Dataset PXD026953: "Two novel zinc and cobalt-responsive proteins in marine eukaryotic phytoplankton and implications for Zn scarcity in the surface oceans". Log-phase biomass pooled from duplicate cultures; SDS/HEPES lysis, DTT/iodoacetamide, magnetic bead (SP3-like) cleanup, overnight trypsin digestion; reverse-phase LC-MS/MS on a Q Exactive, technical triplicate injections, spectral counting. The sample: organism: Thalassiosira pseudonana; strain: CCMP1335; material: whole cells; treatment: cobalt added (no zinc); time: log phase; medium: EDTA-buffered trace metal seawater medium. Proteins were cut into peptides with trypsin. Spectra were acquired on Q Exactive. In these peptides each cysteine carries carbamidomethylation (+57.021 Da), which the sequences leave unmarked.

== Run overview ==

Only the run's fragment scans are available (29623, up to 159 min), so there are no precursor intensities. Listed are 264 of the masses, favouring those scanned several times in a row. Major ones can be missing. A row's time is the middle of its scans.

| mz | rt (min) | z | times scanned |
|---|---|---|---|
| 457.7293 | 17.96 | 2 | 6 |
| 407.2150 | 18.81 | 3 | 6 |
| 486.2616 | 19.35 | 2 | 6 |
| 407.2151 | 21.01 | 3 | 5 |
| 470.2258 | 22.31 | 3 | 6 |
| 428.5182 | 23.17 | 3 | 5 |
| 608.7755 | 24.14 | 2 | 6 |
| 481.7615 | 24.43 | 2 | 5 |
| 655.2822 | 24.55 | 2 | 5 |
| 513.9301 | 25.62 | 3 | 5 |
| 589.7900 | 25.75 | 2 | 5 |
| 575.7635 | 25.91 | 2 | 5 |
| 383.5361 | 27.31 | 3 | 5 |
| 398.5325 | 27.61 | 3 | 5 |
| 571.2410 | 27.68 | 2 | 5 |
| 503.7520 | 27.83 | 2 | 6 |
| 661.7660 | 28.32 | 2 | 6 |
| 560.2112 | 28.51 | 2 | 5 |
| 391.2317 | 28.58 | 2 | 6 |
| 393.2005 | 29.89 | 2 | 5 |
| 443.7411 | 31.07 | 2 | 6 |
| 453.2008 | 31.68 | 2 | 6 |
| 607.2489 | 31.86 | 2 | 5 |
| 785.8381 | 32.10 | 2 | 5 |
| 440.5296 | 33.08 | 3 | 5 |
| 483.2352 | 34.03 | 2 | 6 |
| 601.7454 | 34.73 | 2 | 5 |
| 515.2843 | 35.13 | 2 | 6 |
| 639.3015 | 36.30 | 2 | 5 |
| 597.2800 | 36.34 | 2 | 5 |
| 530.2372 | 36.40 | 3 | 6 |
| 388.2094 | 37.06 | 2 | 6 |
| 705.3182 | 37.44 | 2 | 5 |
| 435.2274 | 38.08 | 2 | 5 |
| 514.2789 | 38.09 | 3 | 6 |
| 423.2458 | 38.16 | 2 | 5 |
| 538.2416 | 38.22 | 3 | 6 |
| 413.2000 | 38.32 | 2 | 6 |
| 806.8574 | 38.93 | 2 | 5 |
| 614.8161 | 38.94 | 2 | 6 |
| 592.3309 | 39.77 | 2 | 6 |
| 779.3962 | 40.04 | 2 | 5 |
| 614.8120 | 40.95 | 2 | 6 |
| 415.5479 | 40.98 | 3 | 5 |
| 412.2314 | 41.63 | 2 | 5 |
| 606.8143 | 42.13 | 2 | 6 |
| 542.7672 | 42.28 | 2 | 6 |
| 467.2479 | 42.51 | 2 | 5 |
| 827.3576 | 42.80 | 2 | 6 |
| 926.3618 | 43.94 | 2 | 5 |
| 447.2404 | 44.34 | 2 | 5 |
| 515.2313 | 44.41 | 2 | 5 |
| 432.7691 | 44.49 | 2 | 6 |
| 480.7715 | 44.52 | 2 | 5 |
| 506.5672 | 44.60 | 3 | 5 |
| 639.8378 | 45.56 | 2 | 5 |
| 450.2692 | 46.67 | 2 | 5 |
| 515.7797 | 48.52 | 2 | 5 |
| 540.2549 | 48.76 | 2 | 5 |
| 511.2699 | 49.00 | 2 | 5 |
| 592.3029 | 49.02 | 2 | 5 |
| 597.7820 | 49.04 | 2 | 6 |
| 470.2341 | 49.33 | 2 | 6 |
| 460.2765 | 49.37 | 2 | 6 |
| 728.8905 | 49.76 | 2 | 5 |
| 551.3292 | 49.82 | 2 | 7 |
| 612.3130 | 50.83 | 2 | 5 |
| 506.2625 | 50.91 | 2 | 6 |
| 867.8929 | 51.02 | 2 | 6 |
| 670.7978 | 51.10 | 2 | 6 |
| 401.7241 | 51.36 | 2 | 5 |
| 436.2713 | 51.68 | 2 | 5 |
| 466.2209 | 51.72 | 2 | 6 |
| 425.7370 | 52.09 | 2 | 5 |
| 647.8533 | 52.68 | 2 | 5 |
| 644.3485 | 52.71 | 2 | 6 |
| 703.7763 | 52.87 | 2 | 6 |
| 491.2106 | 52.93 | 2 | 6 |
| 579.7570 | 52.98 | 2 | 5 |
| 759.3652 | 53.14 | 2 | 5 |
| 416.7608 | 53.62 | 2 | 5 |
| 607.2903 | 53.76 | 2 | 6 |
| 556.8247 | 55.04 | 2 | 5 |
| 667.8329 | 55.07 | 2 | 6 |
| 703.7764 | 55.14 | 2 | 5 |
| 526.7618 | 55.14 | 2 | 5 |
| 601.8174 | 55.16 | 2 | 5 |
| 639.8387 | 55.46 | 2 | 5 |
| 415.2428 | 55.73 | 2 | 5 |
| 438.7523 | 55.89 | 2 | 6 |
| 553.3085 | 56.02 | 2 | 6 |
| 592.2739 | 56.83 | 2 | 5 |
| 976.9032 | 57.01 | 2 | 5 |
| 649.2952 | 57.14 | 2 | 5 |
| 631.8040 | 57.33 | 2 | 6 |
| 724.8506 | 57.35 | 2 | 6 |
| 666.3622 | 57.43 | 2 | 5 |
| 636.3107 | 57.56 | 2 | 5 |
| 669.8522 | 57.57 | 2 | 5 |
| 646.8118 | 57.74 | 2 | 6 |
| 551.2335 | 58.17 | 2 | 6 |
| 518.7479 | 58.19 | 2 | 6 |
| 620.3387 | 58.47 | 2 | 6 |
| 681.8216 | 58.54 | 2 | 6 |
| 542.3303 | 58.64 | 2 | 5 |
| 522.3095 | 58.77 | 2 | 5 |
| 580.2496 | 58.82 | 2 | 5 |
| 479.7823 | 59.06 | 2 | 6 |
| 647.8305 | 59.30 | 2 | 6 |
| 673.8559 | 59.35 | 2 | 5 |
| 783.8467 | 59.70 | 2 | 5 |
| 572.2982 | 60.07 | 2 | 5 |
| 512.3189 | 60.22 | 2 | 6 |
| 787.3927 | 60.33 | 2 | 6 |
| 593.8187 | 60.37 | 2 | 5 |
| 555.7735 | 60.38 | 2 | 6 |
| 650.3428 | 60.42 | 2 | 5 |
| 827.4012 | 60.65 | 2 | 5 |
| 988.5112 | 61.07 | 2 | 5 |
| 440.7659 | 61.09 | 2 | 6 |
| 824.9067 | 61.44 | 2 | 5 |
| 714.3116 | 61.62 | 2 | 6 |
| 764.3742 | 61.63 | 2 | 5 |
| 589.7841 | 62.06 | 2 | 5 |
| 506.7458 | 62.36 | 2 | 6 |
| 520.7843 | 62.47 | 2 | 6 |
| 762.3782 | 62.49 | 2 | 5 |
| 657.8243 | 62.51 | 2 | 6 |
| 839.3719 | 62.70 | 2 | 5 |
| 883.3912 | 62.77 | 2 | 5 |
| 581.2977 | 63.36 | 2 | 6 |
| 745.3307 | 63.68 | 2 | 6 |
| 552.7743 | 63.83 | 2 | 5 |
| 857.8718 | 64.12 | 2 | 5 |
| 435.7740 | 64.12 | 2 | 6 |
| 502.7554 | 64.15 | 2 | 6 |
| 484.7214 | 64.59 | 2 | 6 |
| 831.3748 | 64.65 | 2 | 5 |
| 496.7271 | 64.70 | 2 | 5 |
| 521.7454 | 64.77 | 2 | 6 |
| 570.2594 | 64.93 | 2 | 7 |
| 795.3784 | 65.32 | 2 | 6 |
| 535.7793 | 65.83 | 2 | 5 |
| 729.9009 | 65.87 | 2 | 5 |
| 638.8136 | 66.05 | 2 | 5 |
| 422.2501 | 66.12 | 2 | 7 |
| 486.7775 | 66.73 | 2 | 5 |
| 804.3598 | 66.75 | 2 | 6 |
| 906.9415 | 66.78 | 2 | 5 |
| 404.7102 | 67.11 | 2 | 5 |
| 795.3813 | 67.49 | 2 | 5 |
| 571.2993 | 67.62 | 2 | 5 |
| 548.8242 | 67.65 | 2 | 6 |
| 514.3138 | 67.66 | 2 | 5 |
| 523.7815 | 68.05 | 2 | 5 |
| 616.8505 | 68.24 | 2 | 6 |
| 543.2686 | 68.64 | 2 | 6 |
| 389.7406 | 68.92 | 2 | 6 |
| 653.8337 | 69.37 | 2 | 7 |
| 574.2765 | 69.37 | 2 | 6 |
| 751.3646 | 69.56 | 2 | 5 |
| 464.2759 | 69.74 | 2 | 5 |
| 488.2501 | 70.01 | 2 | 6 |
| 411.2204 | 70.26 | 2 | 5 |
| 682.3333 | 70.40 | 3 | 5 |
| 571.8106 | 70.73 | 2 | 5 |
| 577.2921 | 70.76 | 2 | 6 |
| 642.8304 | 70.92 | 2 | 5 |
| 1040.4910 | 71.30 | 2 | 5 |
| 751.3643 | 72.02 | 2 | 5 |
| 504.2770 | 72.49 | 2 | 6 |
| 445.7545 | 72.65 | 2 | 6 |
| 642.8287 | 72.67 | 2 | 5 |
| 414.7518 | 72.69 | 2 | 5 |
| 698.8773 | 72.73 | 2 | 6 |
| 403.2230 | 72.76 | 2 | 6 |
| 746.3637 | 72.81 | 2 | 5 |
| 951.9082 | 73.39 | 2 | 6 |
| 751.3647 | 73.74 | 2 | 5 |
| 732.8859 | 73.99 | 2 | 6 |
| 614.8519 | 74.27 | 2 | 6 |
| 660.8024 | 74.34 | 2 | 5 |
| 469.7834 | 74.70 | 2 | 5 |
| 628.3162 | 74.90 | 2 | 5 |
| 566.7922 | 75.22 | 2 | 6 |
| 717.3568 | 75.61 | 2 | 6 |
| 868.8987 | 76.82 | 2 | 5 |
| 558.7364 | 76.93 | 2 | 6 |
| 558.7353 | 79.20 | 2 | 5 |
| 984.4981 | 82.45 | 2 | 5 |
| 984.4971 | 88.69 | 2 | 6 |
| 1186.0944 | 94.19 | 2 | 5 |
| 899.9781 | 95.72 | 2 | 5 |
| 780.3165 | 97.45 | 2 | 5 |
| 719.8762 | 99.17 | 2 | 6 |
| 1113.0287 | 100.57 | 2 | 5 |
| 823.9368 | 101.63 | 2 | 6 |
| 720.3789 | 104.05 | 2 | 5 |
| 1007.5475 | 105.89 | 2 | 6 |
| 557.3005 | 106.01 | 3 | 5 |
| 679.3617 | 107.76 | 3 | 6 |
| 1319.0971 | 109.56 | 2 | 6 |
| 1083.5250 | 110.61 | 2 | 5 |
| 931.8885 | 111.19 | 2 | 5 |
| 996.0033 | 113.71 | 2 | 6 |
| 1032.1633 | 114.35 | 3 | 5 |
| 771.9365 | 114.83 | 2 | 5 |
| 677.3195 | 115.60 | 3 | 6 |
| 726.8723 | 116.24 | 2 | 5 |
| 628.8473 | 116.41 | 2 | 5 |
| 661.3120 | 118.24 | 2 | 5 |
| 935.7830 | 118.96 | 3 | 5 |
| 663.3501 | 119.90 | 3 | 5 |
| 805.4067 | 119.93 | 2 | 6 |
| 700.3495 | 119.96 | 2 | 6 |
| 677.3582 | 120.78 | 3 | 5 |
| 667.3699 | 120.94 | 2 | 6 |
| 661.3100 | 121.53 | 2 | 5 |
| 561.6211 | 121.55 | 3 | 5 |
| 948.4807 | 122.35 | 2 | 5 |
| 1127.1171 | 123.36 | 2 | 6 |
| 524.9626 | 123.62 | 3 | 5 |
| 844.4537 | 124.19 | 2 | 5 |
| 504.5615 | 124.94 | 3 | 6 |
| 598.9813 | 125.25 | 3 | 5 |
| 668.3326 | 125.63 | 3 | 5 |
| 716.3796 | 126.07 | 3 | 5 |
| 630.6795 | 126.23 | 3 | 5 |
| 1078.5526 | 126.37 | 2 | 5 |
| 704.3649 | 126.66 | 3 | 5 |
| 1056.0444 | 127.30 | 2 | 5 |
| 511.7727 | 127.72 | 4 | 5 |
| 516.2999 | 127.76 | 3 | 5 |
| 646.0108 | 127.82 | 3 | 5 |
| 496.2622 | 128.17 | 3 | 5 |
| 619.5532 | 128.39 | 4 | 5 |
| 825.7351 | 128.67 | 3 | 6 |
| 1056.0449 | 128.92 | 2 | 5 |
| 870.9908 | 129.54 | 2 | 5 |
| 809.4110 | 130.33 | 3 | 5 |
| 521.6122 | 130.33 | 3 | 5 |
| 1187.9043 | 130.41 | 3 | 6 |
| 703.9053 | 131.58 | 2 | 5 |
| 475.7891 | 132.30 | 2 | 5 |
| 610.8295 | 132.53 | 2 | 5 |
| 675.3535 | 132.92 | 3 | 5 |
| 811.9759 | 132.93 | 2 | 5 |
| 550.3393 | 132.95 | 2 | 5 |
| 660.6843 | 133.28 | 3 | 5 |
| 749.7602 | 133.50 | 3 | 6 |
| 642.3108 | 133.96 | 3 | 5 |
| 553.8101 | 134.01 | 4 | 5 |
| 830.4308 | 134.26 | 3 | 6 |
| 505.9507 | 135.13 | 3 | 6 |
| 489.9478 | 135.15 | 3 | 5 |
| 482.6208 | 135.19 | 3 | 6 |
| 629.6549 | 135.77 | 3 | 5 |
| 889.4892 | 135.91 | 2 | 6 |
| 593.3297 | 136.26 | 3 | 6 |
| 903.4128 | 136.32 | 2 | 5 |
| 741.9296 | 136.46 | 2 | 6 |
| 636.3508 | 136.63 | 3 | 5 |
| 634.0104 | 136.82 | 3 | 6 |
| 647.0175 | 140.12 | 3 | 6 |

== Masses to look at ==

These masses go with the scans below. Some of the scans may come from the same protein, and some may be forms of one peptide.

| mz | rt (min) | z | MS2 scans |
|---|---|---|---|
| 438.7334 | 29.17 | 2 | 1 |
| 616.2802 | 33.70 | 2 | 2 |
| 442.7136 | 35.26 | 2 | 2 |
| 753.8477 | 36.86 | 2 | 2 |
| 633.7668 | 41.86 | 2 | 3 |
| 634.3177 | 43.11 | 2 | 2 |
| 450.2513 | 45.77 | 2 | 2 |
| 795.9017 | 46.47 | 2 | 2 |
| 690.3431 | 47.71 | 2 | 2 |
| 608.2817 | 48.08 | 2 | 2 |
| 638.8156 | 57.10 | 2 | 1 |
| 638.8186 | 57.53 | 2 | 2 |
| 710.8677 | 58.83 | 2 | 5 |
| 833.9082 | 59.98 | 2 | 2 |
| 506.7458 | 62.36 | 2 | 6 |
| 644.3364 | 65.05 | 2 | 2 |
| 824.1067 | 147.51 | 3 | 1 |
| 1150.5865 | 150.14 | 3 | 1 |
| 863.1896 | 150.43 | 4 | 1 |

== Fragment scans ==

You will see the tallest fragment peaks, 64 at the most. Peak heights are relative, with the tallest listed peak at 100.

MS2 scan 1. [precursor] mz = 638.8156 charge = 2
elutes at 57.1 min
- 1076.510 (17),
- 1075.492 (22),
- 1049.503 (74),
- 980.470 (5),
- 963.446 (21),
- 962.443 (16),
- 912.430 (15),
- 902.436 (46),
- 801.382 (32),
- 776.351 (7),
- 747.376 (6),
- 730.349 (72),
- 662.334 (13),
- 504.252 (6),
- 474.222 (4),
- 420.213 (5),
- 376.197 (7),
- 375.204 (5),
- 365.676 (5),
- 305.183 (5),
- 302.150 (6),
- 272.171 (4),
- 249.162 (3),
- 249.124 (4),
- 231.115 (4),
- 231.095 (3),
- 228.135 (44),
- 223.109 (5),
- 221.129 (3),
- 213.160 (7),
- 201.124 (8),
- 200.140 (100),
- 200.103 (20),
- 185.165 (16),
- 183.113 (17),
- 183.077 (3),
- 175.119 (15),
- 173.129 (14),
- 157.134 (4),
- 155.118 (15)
Likeliest peptide: NIFTAPEQGSGR (very strong, 99%)
Fragment ions: {"200.140": "a2", "1049.503": "y10", "730.349": "y7", "902.436": "y9", "228.135": "b2", "801.382": "y8", "175.119": "y1", "376.197": "y4", "504.252": "y5", "302.150": "y3-NH3", "365.676": "y7++", "375.204": "b3", "231.115": "internal FT-H2O", "249.124": "internal FT", "221.129": "internal FT-CO"}

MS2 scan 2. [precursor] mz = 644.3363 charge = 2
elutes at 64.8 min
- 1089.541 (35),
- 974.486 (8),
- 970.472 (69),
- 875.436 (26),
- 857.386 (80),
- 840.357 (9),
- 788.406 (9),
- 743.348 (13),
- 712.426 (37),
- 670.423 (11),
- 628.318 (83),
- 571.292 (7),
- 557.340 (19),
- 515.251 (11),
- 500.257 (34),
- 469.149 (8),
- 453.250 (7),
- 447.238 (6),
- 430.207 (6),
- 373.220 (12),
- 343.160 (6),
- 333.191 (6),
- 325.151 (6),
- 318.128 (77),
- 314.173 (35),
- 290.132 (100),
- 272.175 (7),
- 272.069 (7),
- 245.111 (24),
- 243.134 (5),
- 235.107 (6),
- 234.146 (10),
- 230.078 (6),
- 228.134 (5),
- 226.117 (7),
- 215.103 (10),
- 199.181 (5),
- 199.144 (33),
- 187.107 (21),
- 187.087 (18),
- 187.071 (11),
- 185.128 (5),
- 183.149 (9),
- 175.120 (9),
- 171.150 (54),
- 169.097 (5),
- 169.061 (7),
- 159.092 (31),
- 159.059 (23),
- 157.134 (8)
Likeliest peptide: VVDVSGVNANWK (very strong, 99%)
Fragment ions: {"171.150": "a2", "314.173": "b3", "1089.541": "y10", "199.144": "b2", "159.092": "imm(W)", "875.436": "y8", "788.406": "y7", "447.238": "y3", "430.207": "y3-NH3", "333.191": "y2"}

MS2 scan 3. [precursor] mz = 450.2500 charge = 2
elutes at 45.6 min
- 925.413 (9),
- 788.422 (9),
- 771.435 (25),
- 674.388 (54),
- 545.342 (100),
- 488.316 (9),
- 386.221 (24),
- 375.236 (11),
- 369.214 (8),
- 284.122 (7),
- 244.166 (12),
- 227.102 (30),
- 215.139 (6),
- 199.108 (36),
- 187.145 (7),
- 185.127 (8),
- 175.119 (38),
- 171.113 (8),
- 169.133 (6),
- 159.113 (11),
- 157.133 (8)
Likeliest peptide: GAPEGLISR (very strong, 99%)
Fragment ions: {"545.342": "y5", "674.388": "y6", "175.119": "y1", "199.108": "internal PE-CO", "227.102": "internal PE", "771.435": "y7", "386.221": "y7++", "375.236": "y3", "488.316": "y4", "171.113": "internal GL", "284.122": "internal PEG"}

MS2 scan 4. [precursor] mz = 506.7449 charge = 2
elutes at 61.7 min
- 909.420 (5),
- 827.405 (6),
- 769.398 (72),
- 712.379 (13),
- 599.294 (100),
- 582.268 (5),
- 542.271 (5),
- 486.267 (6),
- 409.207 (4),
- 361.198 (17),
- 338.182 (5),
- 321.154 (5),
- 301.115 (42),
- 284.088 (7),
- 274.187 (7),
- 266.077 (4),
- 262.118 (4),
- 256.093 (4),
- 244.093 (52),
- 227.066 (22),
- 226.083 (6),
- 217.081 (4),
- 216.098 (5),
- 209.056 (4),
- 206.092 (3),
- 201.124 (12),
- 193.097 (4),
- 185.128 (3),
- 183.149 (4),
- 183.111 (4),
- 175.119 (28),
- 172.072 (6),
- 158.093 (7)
Likeliest peptide: DQGIGGFYR (very strong, 98%)
Fragment ions: {"599.294": "y5", "769.398": "y7", "244.093": "b2", "301.115": "b3", "175.119": "y1", "227.066": "b2-NH3", "712.379": "y6", "284.088": "b3-NH3", "158.093": "y1-NH3", "226.083": "b2-H2O", "542.271": "y4", "216.098": "a2", "321.154": "y2-NH3", "582.268": "y5-NH3", "338.182": "y2", "262.118": "internal GGF"}

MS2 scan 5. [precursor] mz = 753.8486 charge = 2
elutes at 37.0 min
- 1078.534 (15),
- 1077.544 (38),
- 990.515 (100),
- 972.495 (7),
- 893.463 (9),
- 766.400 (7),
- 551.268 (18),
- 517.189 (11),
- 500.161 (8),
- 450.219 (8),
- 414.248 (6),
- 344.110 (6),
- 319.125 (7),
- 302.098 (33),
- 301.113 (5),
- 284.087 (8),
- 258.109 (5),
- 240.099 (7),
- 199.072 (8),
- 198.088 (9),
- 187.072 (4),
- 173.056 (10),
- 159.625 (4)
Likeliest peptide: DGEQSPGATLTSSEK (very strong, 99%)
Fragment ions: {"990.515": "y10", "1077.544": "y11", "302.098": "b3", "551.268": "y5", "517.189": "b5", "173.056": "b2", "893.463": "y9", "450.219": "y4", "500.161": "b5-NH3", "284.087": "b3-H2O", "240.099": "internal EQ-H2O", "972.495": "y10-H2O", "258.109": "internal EQ", "187.072": "internal GE"}

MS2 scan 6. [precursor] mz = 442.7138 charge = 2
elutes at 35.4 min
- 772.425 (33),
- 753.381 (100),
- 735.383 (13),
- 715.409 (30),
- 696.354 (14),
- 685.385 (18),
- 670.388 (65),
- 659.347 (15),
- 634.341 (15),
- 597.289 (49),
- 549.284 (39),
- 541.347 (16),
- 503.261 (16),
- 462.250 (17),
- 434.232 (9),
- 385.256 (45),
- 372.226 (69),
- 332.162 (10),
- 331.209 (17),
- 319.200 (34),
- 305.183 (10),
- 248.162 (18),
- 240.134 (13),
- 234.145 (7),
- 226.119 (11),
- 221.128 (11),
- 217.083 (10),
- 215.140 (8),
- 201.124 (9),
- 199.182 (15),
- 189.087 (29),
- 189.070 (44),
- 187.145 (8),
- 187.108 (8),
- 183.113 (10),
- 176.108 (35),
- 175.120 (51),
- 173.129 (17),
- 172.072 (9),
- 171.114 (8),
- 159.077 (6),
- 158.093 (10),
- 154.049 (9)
Likeliest peptide: MGVYDATK (very strong, 99%)
Fragment ions: {"753.381": "y7", "597.289": "y5", "189.070": "b2", "319.200": "y3", "248.162": "y2", "696.354": "y6", "434.232": "y4"}

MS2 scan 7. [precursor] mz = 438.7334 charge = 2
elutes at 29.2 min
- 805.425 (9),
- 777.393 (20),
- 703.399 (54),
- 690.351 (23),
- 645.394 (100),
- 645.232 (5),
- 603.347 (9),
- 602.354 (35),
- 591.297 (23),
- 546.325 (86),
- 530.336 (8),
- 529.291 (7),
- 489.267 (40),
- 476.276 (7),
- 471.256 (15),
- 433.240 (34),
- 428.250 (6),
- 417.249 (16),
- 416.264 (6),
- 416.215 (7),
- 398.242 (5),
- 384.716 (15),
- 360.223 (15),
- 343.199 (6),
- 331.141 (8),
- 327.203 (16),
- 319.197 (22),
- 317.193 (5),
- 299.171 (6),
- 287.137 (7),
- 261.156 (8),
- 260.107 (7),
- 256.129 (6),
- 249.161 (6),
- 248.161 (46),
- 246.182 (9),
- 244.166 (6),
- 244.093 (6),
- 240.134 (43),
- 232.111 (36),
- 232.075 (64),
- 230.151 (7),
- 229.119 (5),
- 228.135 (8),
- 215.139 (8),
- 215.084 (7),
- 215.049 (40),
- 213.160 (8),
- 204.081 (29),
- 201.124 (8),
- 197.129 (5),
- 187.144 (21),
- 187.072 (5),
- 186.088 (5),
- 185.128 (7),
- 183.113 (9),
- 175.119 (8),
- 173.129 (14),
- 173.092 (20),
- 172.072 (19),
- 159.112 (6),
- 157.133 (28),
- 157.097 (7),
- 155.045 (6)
Likeliest peptide: ACVLNATK (very strong, 99%)
Fragment ions: {"645.394": "y6", "546.325": "y5", "232.075": "b2", "248.161": "y2", "433.240": "y4", "204.081": "a2", "319.197": "y3", "327.203": "internal VLN", "805.425": "y7", "331.141": "b3", "416.215": "y4-NH3", "230.151": "y2-H2O", "287.137": "internal NAT", "299.171": "internal LNA", "398.242": "internal VLNA"}

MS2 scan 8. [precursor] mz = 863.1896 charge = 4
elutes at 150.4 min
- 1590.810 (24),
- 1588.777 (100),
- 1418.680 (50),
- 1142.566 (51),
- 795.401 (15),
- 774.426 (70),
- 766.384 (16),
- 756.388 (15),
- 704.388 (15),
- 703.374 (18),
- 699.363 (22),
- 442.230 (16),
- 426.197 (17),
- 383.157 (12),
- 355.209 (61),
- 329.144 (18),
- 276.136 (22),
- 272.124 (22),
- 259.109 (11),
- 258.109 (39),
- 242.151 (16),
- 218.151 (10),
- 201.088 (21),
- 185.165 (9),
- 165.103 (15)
Likeliest peptide: FQGSAVLALQEAAEAYLVGLFEDTNLCAIHAK (strong, 90%)
Fragment ions: {"1588.777": "y14", "774.426": "b8", "355.209": "y3", "1142.566": "y10", "1418.680": "y12", "258.109": "internal QE", "276.136": "b2", "272.124": "internal EAA", "699.363": "y6", "201.088": "internal EA", "703.374": "b7", "329.144": "internal QEA", "242.151": "internal LQ", "442.230": "internal ALQE", "766.384": "y13++", "259.109": "b2-NH3", "218.151": "y2"}

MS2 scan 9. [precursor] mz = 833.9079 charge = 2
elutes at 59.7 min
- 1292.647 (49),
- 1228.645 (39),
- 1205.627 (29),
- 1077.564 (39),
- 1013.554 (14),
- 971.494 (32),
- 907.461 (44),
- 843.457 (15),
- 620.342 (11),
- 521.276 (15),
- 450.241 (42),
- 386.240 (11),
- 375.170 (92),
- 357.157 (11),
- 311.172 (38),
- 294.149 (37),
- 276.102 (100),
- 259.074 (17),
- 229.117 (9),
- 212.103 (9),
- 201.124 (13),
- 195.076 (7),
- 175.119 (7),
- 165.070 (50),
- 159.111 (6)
Likeliest peptide: M[+15.9949]QVSGAGIGETVAGVM[+15.9949]K (very strong, 99%)
Fragment ions: {"276.102": "b2", "375.170": "b3", "1292.647": "y14", "907.461": "y9", "450.241": "y4", "1077.564": "y11", "311.172": "b3-CH4SO", "294.149": "y2", "1205.627": "y13", "259.074": "b2-NH3", "843.457": "y9-CH4SO", "521.276": "y5", "201.124": "internal TV", "386.240": "y4-CH4SO", "357.157": "b3-H2O", "620.342": "y6", "212.103": "b2-CH4SO"}

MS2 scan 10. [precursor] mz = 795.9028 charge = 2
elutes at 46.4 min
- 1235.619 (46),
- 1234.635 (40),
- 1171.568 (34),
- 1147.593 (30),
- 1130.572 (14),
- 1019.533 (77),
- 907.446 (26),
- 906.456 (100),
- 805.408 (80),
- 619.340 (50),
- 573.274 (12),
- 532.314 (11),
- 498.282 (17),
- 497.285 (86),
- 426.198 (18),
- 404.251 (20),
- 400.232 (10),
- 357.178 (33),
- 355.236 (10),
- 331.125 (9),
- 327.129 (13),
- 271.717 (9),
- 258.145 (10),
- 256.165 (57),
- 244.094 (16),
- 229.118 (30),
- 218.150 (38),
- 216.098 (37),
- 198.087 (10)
Likeliest peptide: IDQSQLTGESQSVAK (very strong, 99%)
Fragment ions: {"906.456": "y9", "805.408": "y8", "1019.533": "y10", "619.340": "y6", "1234.635": "y12", "218.150": "y2", "216.098": "internal QS", "357.178": "b3", "1147.593": "y11", "229.118": "b2", "404.251": "y4", "426.198": "b4-H2O", "244.094": "internal DQ", "1130.572": "y11-NH3", "532.314": "y5", "258.145": "internal SVA", "198.087": "internal QS-H2O", "331.125": "internal DQS"}

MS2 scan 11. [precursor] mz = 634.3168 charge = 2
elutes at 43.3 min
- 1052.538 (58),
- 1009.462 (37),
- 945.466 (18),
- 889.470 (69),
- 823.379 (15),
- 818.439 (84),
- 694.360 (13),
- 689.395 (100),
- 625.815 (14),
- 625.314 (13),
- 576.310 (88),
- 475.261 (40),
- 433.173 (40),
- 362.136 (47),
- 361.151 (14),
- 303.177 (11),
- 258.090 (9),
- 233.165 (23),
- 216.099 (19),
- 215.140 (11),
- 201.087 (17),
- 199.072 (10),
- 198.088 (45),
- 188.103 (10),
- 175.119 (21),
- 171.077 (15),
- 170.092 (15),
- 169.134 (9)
Likeliest peptide: QSYAEITATQR (very strong, 99%)
Fragment ions: {"689.395": "y6", "576.310": "y5", "818.439": "y7", "889.470": "y8", "1052.538": "y9", "362.136": "b3-NH3", "198.088": "b2-H2O", "475.261": "y4", "433.173": "b4-NH3", "175.119": "y1", "216.099": "b2", "201.087": "internal AE", "361.151": "b3-H2O", "625.815": "precursor-H2O++ isotope", "625.314": "precursor-H2O++", "303.177": "y2", "215.140": "internal IT", "199.072": "b2-NH3", "188.103": "a2"}

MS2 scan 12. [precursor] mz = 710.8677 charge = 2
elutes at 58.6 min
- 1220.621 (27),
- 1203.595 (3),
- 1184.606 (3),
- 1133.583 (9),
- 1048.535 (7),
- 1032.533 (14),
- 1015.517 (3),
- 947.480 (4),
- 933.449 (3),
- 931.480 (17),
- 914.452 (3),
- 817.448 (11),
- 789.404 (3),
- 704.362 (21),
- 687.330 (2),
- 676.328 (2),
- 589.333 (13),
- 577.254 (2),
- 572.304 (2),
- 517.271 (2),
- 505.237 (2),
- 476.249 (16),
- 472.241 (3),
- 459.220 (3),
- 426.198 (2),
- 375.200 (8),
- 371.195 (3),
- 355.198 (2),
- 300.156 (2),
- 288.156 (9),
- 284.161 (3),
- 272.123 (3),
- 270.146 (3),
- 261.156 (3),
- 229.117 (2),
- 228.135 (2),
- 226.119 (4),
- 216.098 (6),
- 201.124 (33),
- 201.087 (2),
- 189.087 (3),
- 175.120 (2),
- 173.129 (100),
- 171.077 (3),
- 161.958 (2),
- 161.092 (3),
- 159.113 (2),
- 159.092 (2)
Likeliest peptide: SISTTNLDLTNNK (very strong, 99%)
Fragment ions: {"173.129": "a2", "201.124": "b2", "1220.621": "y11", "704.362": "y6", "931.480": "y8", "476.249": "y4", "1032.533": "y9", "589.333": "y5", "817.448": "y7", "288.156": "b3", "1133.583": "y10", "375.200": "y3", "216.098": "internal TN", "1203.595": "y11-NH3", "189.087": "internal ST", "171.077": "internal ST-H2O", "1015.517": "y9-NH3", "261.156": "y2", "459.220": "y4-NH3", "472.241": "b5-H2O", "914.452": "y8-NH3", "161.092": "internal ST-CO", "270.146": "b3-H2O", "371.195": "b4-H2O", "687.330": "y6-NH3", "572.304": "y5-NH3", "228.135": "internal NL", "229.117": "internal LD"}

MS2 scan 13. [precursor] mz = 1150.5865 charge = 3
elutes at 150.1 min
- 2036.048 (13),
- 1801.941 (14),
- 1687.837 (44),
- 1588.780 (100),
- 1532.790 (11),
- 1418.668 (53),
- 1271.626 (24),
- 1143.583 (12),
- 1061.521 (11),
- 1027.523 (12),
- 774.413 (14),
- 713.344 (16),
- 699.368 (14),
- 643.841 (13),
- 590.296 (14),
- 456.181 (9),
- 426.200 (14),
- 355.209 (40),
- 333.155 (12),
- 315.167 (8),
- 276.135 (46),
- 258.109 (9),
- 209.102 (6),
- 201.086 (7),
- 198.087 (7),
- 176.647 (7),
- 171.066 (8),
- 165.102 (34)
Same neutral mass as scan 8, in a different charge state and at about the same time. Shared peaks include scan 8's b2, b8, y3, y6, y12 and y14.
Likeliest peptide: FQGSAVLALQEAAEAYLVGLFEDTNLCAIHAK (strong, 90%)
Fragment ions: {"1588.780": "y14", "1418.668": "y12", "276.135": "b2", "1687.837": "y15", "355.209": "y3", "1271.626": "y11", "590.296": "b6", "774.413": "b8", "699.368": "y6", "1027.523": "y9", "333.155": "b3", "258.109": "internal QE", "315.167": "internal GSAV", "201.086": "internal EA", "209.102": "internal HA"}

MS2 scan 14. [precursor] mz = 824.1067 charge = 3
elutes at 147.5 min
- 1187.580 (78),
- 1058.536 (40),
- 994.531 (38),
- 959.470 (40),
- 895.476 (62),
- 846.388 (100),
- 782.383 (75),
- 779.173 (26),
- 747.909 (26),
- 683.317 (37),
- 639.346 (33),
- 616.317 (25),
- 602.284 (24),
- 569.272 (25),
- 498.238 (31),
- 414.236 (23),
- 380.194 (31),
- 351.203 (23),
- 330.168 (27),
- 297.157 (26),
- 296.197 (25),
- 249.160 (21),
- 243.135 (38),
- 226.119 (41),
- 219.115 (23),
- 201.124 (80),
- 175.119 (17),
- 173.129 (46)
Likeliest peptide: FAPQATLQLLSIEVIYNAM[+15.9949]GFK (strong, 90%)
Fragment ions: {"846.388": "y7", "1187.580": "y10", "782.383": "y7-CH4SO", "959.470": "y8", "1058.536": "y9", "683.317": "y6", "639.346": "internal PQATLQ", "498.238": "y4", "330.168": "internal SIE", "297.157": "internal APQ", "616.317": "b6", "569.272": "y5", "351.203": "y3", "414.236": "internal QATL", "219.115": "b2"}

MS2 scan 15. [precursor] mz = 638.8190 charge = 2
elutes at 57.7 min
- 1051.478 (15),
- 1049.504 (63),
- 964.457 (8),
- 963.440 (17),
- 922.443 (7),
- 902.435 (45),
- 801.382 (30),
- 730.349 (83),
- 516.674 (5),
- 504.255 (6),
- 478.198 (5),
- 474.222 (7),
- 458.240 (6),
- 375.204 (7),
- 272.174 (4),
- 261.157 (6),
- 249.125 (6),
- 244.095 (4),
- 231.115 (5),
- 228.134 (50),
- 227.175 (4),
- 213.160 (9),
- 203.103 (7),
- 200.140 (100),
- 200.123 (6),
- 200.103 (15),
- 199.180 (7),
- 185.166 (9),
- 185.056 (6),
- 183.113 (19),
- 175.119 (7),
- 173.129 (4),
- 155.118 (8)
Same precursor as scan 1. Shared peaks include that scan's b2, b3, y1, y5, y7, y8, y9 and y10.
Likeliest peptide: NIFTAPEQGSGR (very strong, 99%)
Fragment ions: {"200.140": "a2", "730.349": "y7", "1049.504": "y10", "228.134": "b2", "902.435": "y9", "801.382": "y8", "175.119": "y1", "375.204": "b3", "458.240": "b4-H2O", "504.255": "y5", "249.125": "internal FT", "231.115": "internal FT-H2O"}

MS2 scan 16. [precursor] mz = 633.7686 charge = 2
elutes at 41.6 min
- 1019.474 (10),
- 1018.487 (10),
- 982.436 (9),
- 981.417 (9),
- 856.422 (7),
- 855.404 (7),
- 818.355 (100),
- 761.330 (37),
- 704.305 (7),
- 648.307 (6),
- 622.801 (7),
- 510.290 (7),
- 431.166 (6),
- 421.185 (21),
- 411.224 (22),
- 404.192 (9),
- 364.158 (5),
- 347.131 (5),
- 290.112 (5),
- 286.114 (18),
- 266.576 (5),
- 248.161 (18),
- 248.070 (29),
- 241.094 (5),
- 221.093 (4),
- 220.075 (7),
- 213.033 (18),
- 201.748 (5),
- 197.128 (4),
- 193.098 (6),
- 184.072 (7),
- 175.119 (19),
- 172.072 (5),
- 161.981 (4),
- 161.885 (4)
Likeliest peptide: SCYDTEVYTK at M+1 (very strong, 99%)
Fragment ions: {"248.070": "b2", "411.224": "y3", "248.161": "y2", "1018.487": "y8", "510.290": "y4", "220.075": "a2", "855.404": "y7"}

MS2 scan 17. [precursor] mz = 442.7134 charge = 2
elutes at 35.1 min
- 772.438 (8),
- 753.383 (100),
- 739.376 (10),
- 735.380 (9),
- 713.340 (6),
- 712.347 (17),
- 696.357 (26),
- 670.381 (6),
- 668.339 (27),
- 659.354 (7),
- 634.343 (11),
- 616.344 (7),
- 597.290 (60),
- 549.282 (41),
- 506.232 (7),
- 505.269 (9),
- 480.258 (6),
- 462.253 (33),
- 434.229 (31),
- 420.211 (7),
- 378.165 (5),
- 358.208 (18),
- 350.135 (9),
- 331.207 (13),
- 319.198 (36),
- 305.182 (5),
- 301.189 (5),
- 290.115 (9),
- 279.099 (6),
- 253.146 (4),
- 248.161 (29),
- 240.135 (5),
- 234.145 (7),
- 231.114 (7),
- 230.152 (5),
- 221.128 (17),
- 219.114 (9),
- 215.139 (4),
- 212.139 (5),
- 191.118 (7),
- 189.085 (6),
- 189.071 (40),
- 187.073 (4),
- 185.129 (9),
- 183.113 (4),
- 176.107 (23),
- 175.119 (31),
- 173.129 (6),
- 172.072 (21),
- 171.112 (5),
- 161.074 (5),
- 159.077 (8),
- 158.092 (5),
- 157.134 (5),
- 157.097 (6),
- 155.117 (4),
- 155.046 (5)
The same precursor as scan 6 and at about the same time. Recurring here: that scan's b2, y2, y3, y4, y5, y6 and y7.
Likeliest peptide: MGVYDATK (very strong, 99%)
Fragment ions: {"753.383": "y7", "597.290": "y5", "189.071": "b2", "319.198": "y3", "434.229": "y4", "248.161": "y2", "696.357": "y6", "735.380": "y7-H2O", "350.135": "internal YDA", "159.077": "internal DA-CO", "279.099": "internal YD", "157.097": "internal GV", "230.152": "y2-H2O", "378.165": "internal VYD", "161.074": "a2", "301.189": "y3-H2O", "187.073": "internal DA"}

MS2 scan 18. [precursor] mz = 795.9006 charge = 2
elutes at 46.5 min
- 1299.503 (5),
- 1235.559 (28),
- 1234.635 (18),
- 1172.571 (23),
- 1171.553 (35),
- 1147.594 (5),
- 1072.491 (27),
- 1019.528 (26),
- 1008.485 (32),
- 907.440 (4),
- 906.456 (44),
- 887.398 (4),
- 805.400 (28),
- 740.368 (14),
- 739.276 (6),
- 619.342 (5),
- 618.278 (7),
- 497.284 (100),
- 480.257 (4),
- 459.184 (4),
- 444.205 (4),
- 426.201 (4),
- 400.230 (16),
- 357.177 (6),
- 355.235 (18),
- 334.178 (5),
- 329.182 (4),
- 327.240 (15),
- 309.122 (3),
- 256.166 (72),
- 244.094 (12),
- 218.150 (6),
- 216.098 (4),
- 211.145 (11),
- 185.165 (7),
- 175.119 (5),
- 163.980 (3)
Same precursor as scan 10 and at about the same time. Recurring here: that scan's b3, y2, y6, y8, y9, y10, y11 and y12.
Likeliest peptide: IDQSQLTGESQSVAK (very strong, 99%)
Fragment ions: {"906.456": "y9", "805.400": "y8", "1019.528": "y10", "1234.635": "y12", "357.177": "b3", "218.150": "y2", "1147.594": "y11", "619.342": "y6", "329.182": "a3", "444.205": "b4", "459.184": "internal DQSQ", "426.201": "b4-H2O"}

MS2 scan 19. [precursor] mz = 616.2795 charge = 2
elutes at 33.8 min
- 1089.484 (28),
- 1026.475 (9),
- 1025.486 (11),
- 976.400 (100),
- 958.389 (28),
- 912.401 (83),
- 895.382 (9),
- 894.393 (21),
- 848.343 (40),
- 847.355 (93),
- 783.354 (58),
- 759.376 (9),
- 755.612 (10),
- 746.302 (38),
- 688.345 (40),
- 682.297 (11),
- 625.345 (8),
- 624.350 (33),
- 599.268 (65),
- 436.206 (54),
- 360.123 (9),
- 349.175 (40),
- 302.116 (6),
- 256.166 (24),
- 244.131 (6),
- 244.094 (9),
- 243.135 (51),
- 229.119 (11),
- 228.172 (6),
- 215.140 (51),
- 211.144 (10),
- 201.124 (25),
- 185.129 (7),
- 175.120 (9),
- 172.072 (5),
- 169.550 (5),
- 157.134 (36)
Likeliest peptide: AAIETM[+15.9949]YSSDK (very strong, 99%)
Fragment ions: {"976.400": "y8", "847.355": "y7", "912.401": "y8-CH4SO", "599.268": "y5", "783.354": "y7-CH4SO", "436.206": "y4", "243.135": "internal IE", "215.140": "internal IE-CO", "349.175": "y3", "746.302": "y6", "157.134": "internal AI-CO", "1089.484": "y9", "958.389": "y8-H2O", "256.166": "b3", "1025.486": "y9-CH4SO", "185.129": "internal AI", "244.131": "y2-H2O", "228.172": "a3"}

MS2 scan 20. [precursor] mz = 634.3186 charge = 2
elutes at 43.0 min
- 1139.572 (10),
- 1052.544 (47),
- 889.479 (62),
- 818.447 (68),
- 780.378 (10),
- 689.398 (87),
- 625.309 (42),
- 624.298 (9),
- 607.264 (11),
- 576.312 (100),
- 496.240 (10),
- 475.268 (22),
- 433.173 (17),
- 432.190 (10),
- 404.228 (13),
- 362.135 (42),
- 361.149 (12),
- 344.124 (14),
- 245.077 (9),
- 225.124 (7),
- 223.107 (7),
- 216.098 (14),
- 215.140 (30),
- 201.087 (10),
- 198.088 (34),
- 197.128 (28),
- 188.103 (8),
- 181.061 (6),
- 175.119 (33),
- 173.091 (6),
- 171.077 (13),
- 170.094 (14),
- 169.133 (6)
The same precursor as scan 11 and at about the same time. Shared peaks include that scan's b2, y1, y4, y5, y6, y7, y8 and y9.
Likeliest peptide: QSYAEITATQR (very strong, 99%)
Fragment ions: {"576.312": "y5", "689.398": "y6", "818.447": "y7", "889.479": "y8", "1052.544": "y9", "625.309": "precursor-H2O++", "362.135": "b3-NH3", "198.088": "b2-H2O", "175.119": "y1", "215.140": "internal IT", "197.128": "internal IT-H2O", "475.268": "y4", "433.173": "b4-NH3", "216.098": "b2", "404.228": "y3", "361.149": "b3-H2O", "1139.572": "y10", "432.190": "b4-H2O", "201.087": "internal AE", "188.103": "a2", "173.091": "internal TA"}

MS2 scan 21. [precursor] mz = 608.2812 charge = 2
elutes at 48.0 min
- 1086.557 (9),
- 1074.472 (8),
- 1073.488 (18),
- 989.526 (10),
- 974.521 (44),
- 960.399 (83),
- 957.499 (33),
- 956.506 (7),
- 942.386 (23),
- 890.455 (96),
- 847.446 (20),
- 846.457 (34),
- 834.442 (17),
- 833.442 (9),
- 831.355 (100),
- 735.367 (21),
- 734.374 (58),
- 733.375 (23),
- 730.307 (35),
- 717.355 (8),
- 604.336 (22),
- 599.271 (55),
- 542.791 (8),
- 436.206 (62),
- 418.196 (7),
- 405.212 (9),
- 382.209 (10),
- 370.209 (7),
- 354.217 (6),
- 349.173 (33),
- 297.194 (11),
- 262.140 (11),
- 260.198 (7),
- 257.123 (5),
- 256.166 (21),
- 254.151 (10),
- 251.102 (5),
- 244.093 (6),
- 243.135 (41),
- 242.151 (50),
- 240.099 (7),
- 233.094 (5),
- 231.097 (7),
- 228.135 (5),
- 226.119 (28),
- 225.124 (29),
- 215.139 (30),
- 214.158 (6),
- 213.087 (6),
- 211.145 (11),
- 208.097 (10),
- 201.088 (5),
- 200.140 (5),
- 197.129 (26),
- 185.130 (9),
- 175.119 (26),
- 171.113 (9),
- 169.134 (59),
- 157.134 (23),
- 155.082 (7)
Against scan 19, this peptide measures about 16.00 Da lighter. Shared peaks include scan 19's b3, y3, y4 and y5. Moved by the same mass: scan 19's y6 to 730.307, y7 to 831.355, y8 to 960.399, y9 to 1073.488.
Likeliest peptide: AAIETMYSSDK (very strong, 99%)
Fragment ions: {"831.355": "y7", "960.399": "y8", "436.206": "y4", "599.271": "y5", "730.307": "y6", "349.173": "y3", "942.386": "y8-H2O", "256.166": "b3", "1073.488": "y9", "262.140": "y2", "418.196": "y4-H2O"}

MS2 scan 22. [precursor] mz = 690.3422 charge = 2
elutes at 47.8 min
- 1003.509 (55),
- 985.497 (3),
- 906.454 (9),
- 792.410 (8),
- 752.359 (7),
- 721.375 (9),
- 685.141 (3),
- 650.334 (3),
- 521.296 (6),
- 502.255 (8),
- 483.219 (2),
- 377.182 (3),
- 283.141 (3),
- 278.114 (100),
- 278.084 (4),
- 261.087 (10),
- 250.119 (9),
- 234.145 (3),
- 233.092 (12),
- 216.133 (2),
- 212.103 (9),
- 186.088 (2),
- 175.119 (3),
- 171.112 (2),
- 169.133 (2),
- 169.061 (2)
Likeliest peptide: YNVPNAAESTVSK (very strong, 99%)
Fragment ions: {"278.114": "b2", "1003.509": "y10", "261.087": "b2-NH3", "250.119": "a2", "721.375": "y7", "212.103": "internal PN", "906.454": "y9", "502.255": "y10++", "792.410": "y8", "521.296": "y5", "377.182": "b3", "234.145": "y2", "985.497": "y10-H2O", "650.334": "y6", "283.141": "internal PNA", "483.219": "internal PNAAE", "186.088": "internal NA", "216.133": "y2-H2O"}

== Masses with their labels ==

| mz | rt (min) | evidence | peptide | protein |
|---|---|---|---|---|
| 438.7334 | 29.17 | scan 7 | ACVLNATK | Mitochondrial carrier protein (B8BSF4) |
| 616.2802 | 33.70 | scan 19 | AAIETM[+15.9949]YSSDK | DJ-1/PfpI domain-containing protein (B5YN08) |
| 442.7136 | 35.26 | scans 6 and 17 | MGVYDATK | Mitochondrial carrier protein (B8BSF4) |
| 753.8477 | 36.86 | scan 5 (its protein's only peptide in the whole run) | DGEQSPGATLTSSEK | 2-isopropylmalate synthase (B8BRI7) (rests on one peptide) |
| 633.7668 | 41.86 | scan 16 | SCYDTEVYTK at M+1 | SCP domain-containing protein (B5YMN6) |
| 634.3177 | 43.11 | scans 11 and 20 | QSYAEITATQR | Uncharacterized protein (B8BVQ1) |
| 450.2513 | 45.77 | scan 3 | GAPEGLISR | P-type sodium-transporting ATPase4 (B8BRF4) |
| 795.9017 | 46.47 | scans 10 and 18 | IDQSQLTGESQSVAK | P-type sodium-transporting ATPase4 (B8BRF4) |
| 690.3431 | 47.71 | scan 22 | YNVPNAAESTVSK | Aminotransferase (B8LE80) |
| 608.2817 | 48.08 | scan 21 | AAIETMYSSDK | DJ-1/PfpI domain-containing protein (B5YN08) |
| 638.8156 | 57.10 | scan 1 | NIFTAPEQGSGR | SCP domain-containing protein (B5YMN6) |
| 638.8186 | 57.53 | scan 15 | NIFTAPEQGSGR | SCP domain-containing protein (B5YMN6) |
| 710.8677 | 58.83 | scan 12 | SISTTNLDLTNNK | atp8 |
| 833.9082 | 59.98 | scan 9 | M[+15.9949]QVSGAGIGETVAGVM[+15.9949]K | Mitochondrial carrier protein (B8BSF4) |
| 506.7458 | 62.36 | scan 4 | DQGIGGFYR | Mitochondrial carrier protein (B8BSF4) |
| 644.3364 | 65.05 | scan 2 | VVDVSGVNANWK | SCP domain-containing protein (B5YMN6) |
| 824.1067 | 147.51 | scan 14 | FAPQATLQLLSIEVIYNAM[+15.9949]GFK | Mitochondrial carrier protein (B8BSF4) |
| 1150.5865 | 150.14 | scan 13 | FQGSAVLALQEAAEAYLVGLFEDTNLCAIHAK | a variant or close relative of Histone H3 (B8CC53) |
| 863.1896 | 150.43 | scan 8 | FQGSAVLALQEAAEAYLVGLFEDTNLCAIHAK | a variant or close relative of Histone H3 (B8CC53) |

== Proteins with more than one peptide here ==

- Scans 1, 2, 15 and 16: 3 peptides of SCP domain-containing protein (THAPS_23416, B5YMN6, Thalassiosira pseudonana). These scans cover residues 239-250, 298-309 and 356-365 of its 653 residues.
- Scans 3, 10 and 18: 2 peptides of P-type sodium-transporting ATPase4 (THAPSDRAFT_204, B8BRF4, Thalassiosira pseudonana). These scans cover residues 185-199 and 495-503 of its 1015 residues.
- Scans 4, 6, 7, 9, 14 and 17: 5 peptides of Mitochondrial carrier protein (THAPSDRAFT_21069, B8BSF4, Thalassiosira pseudonana). These scans cover residues 37-53, 145-153, 162-177 and 259-280 of its 282 residues.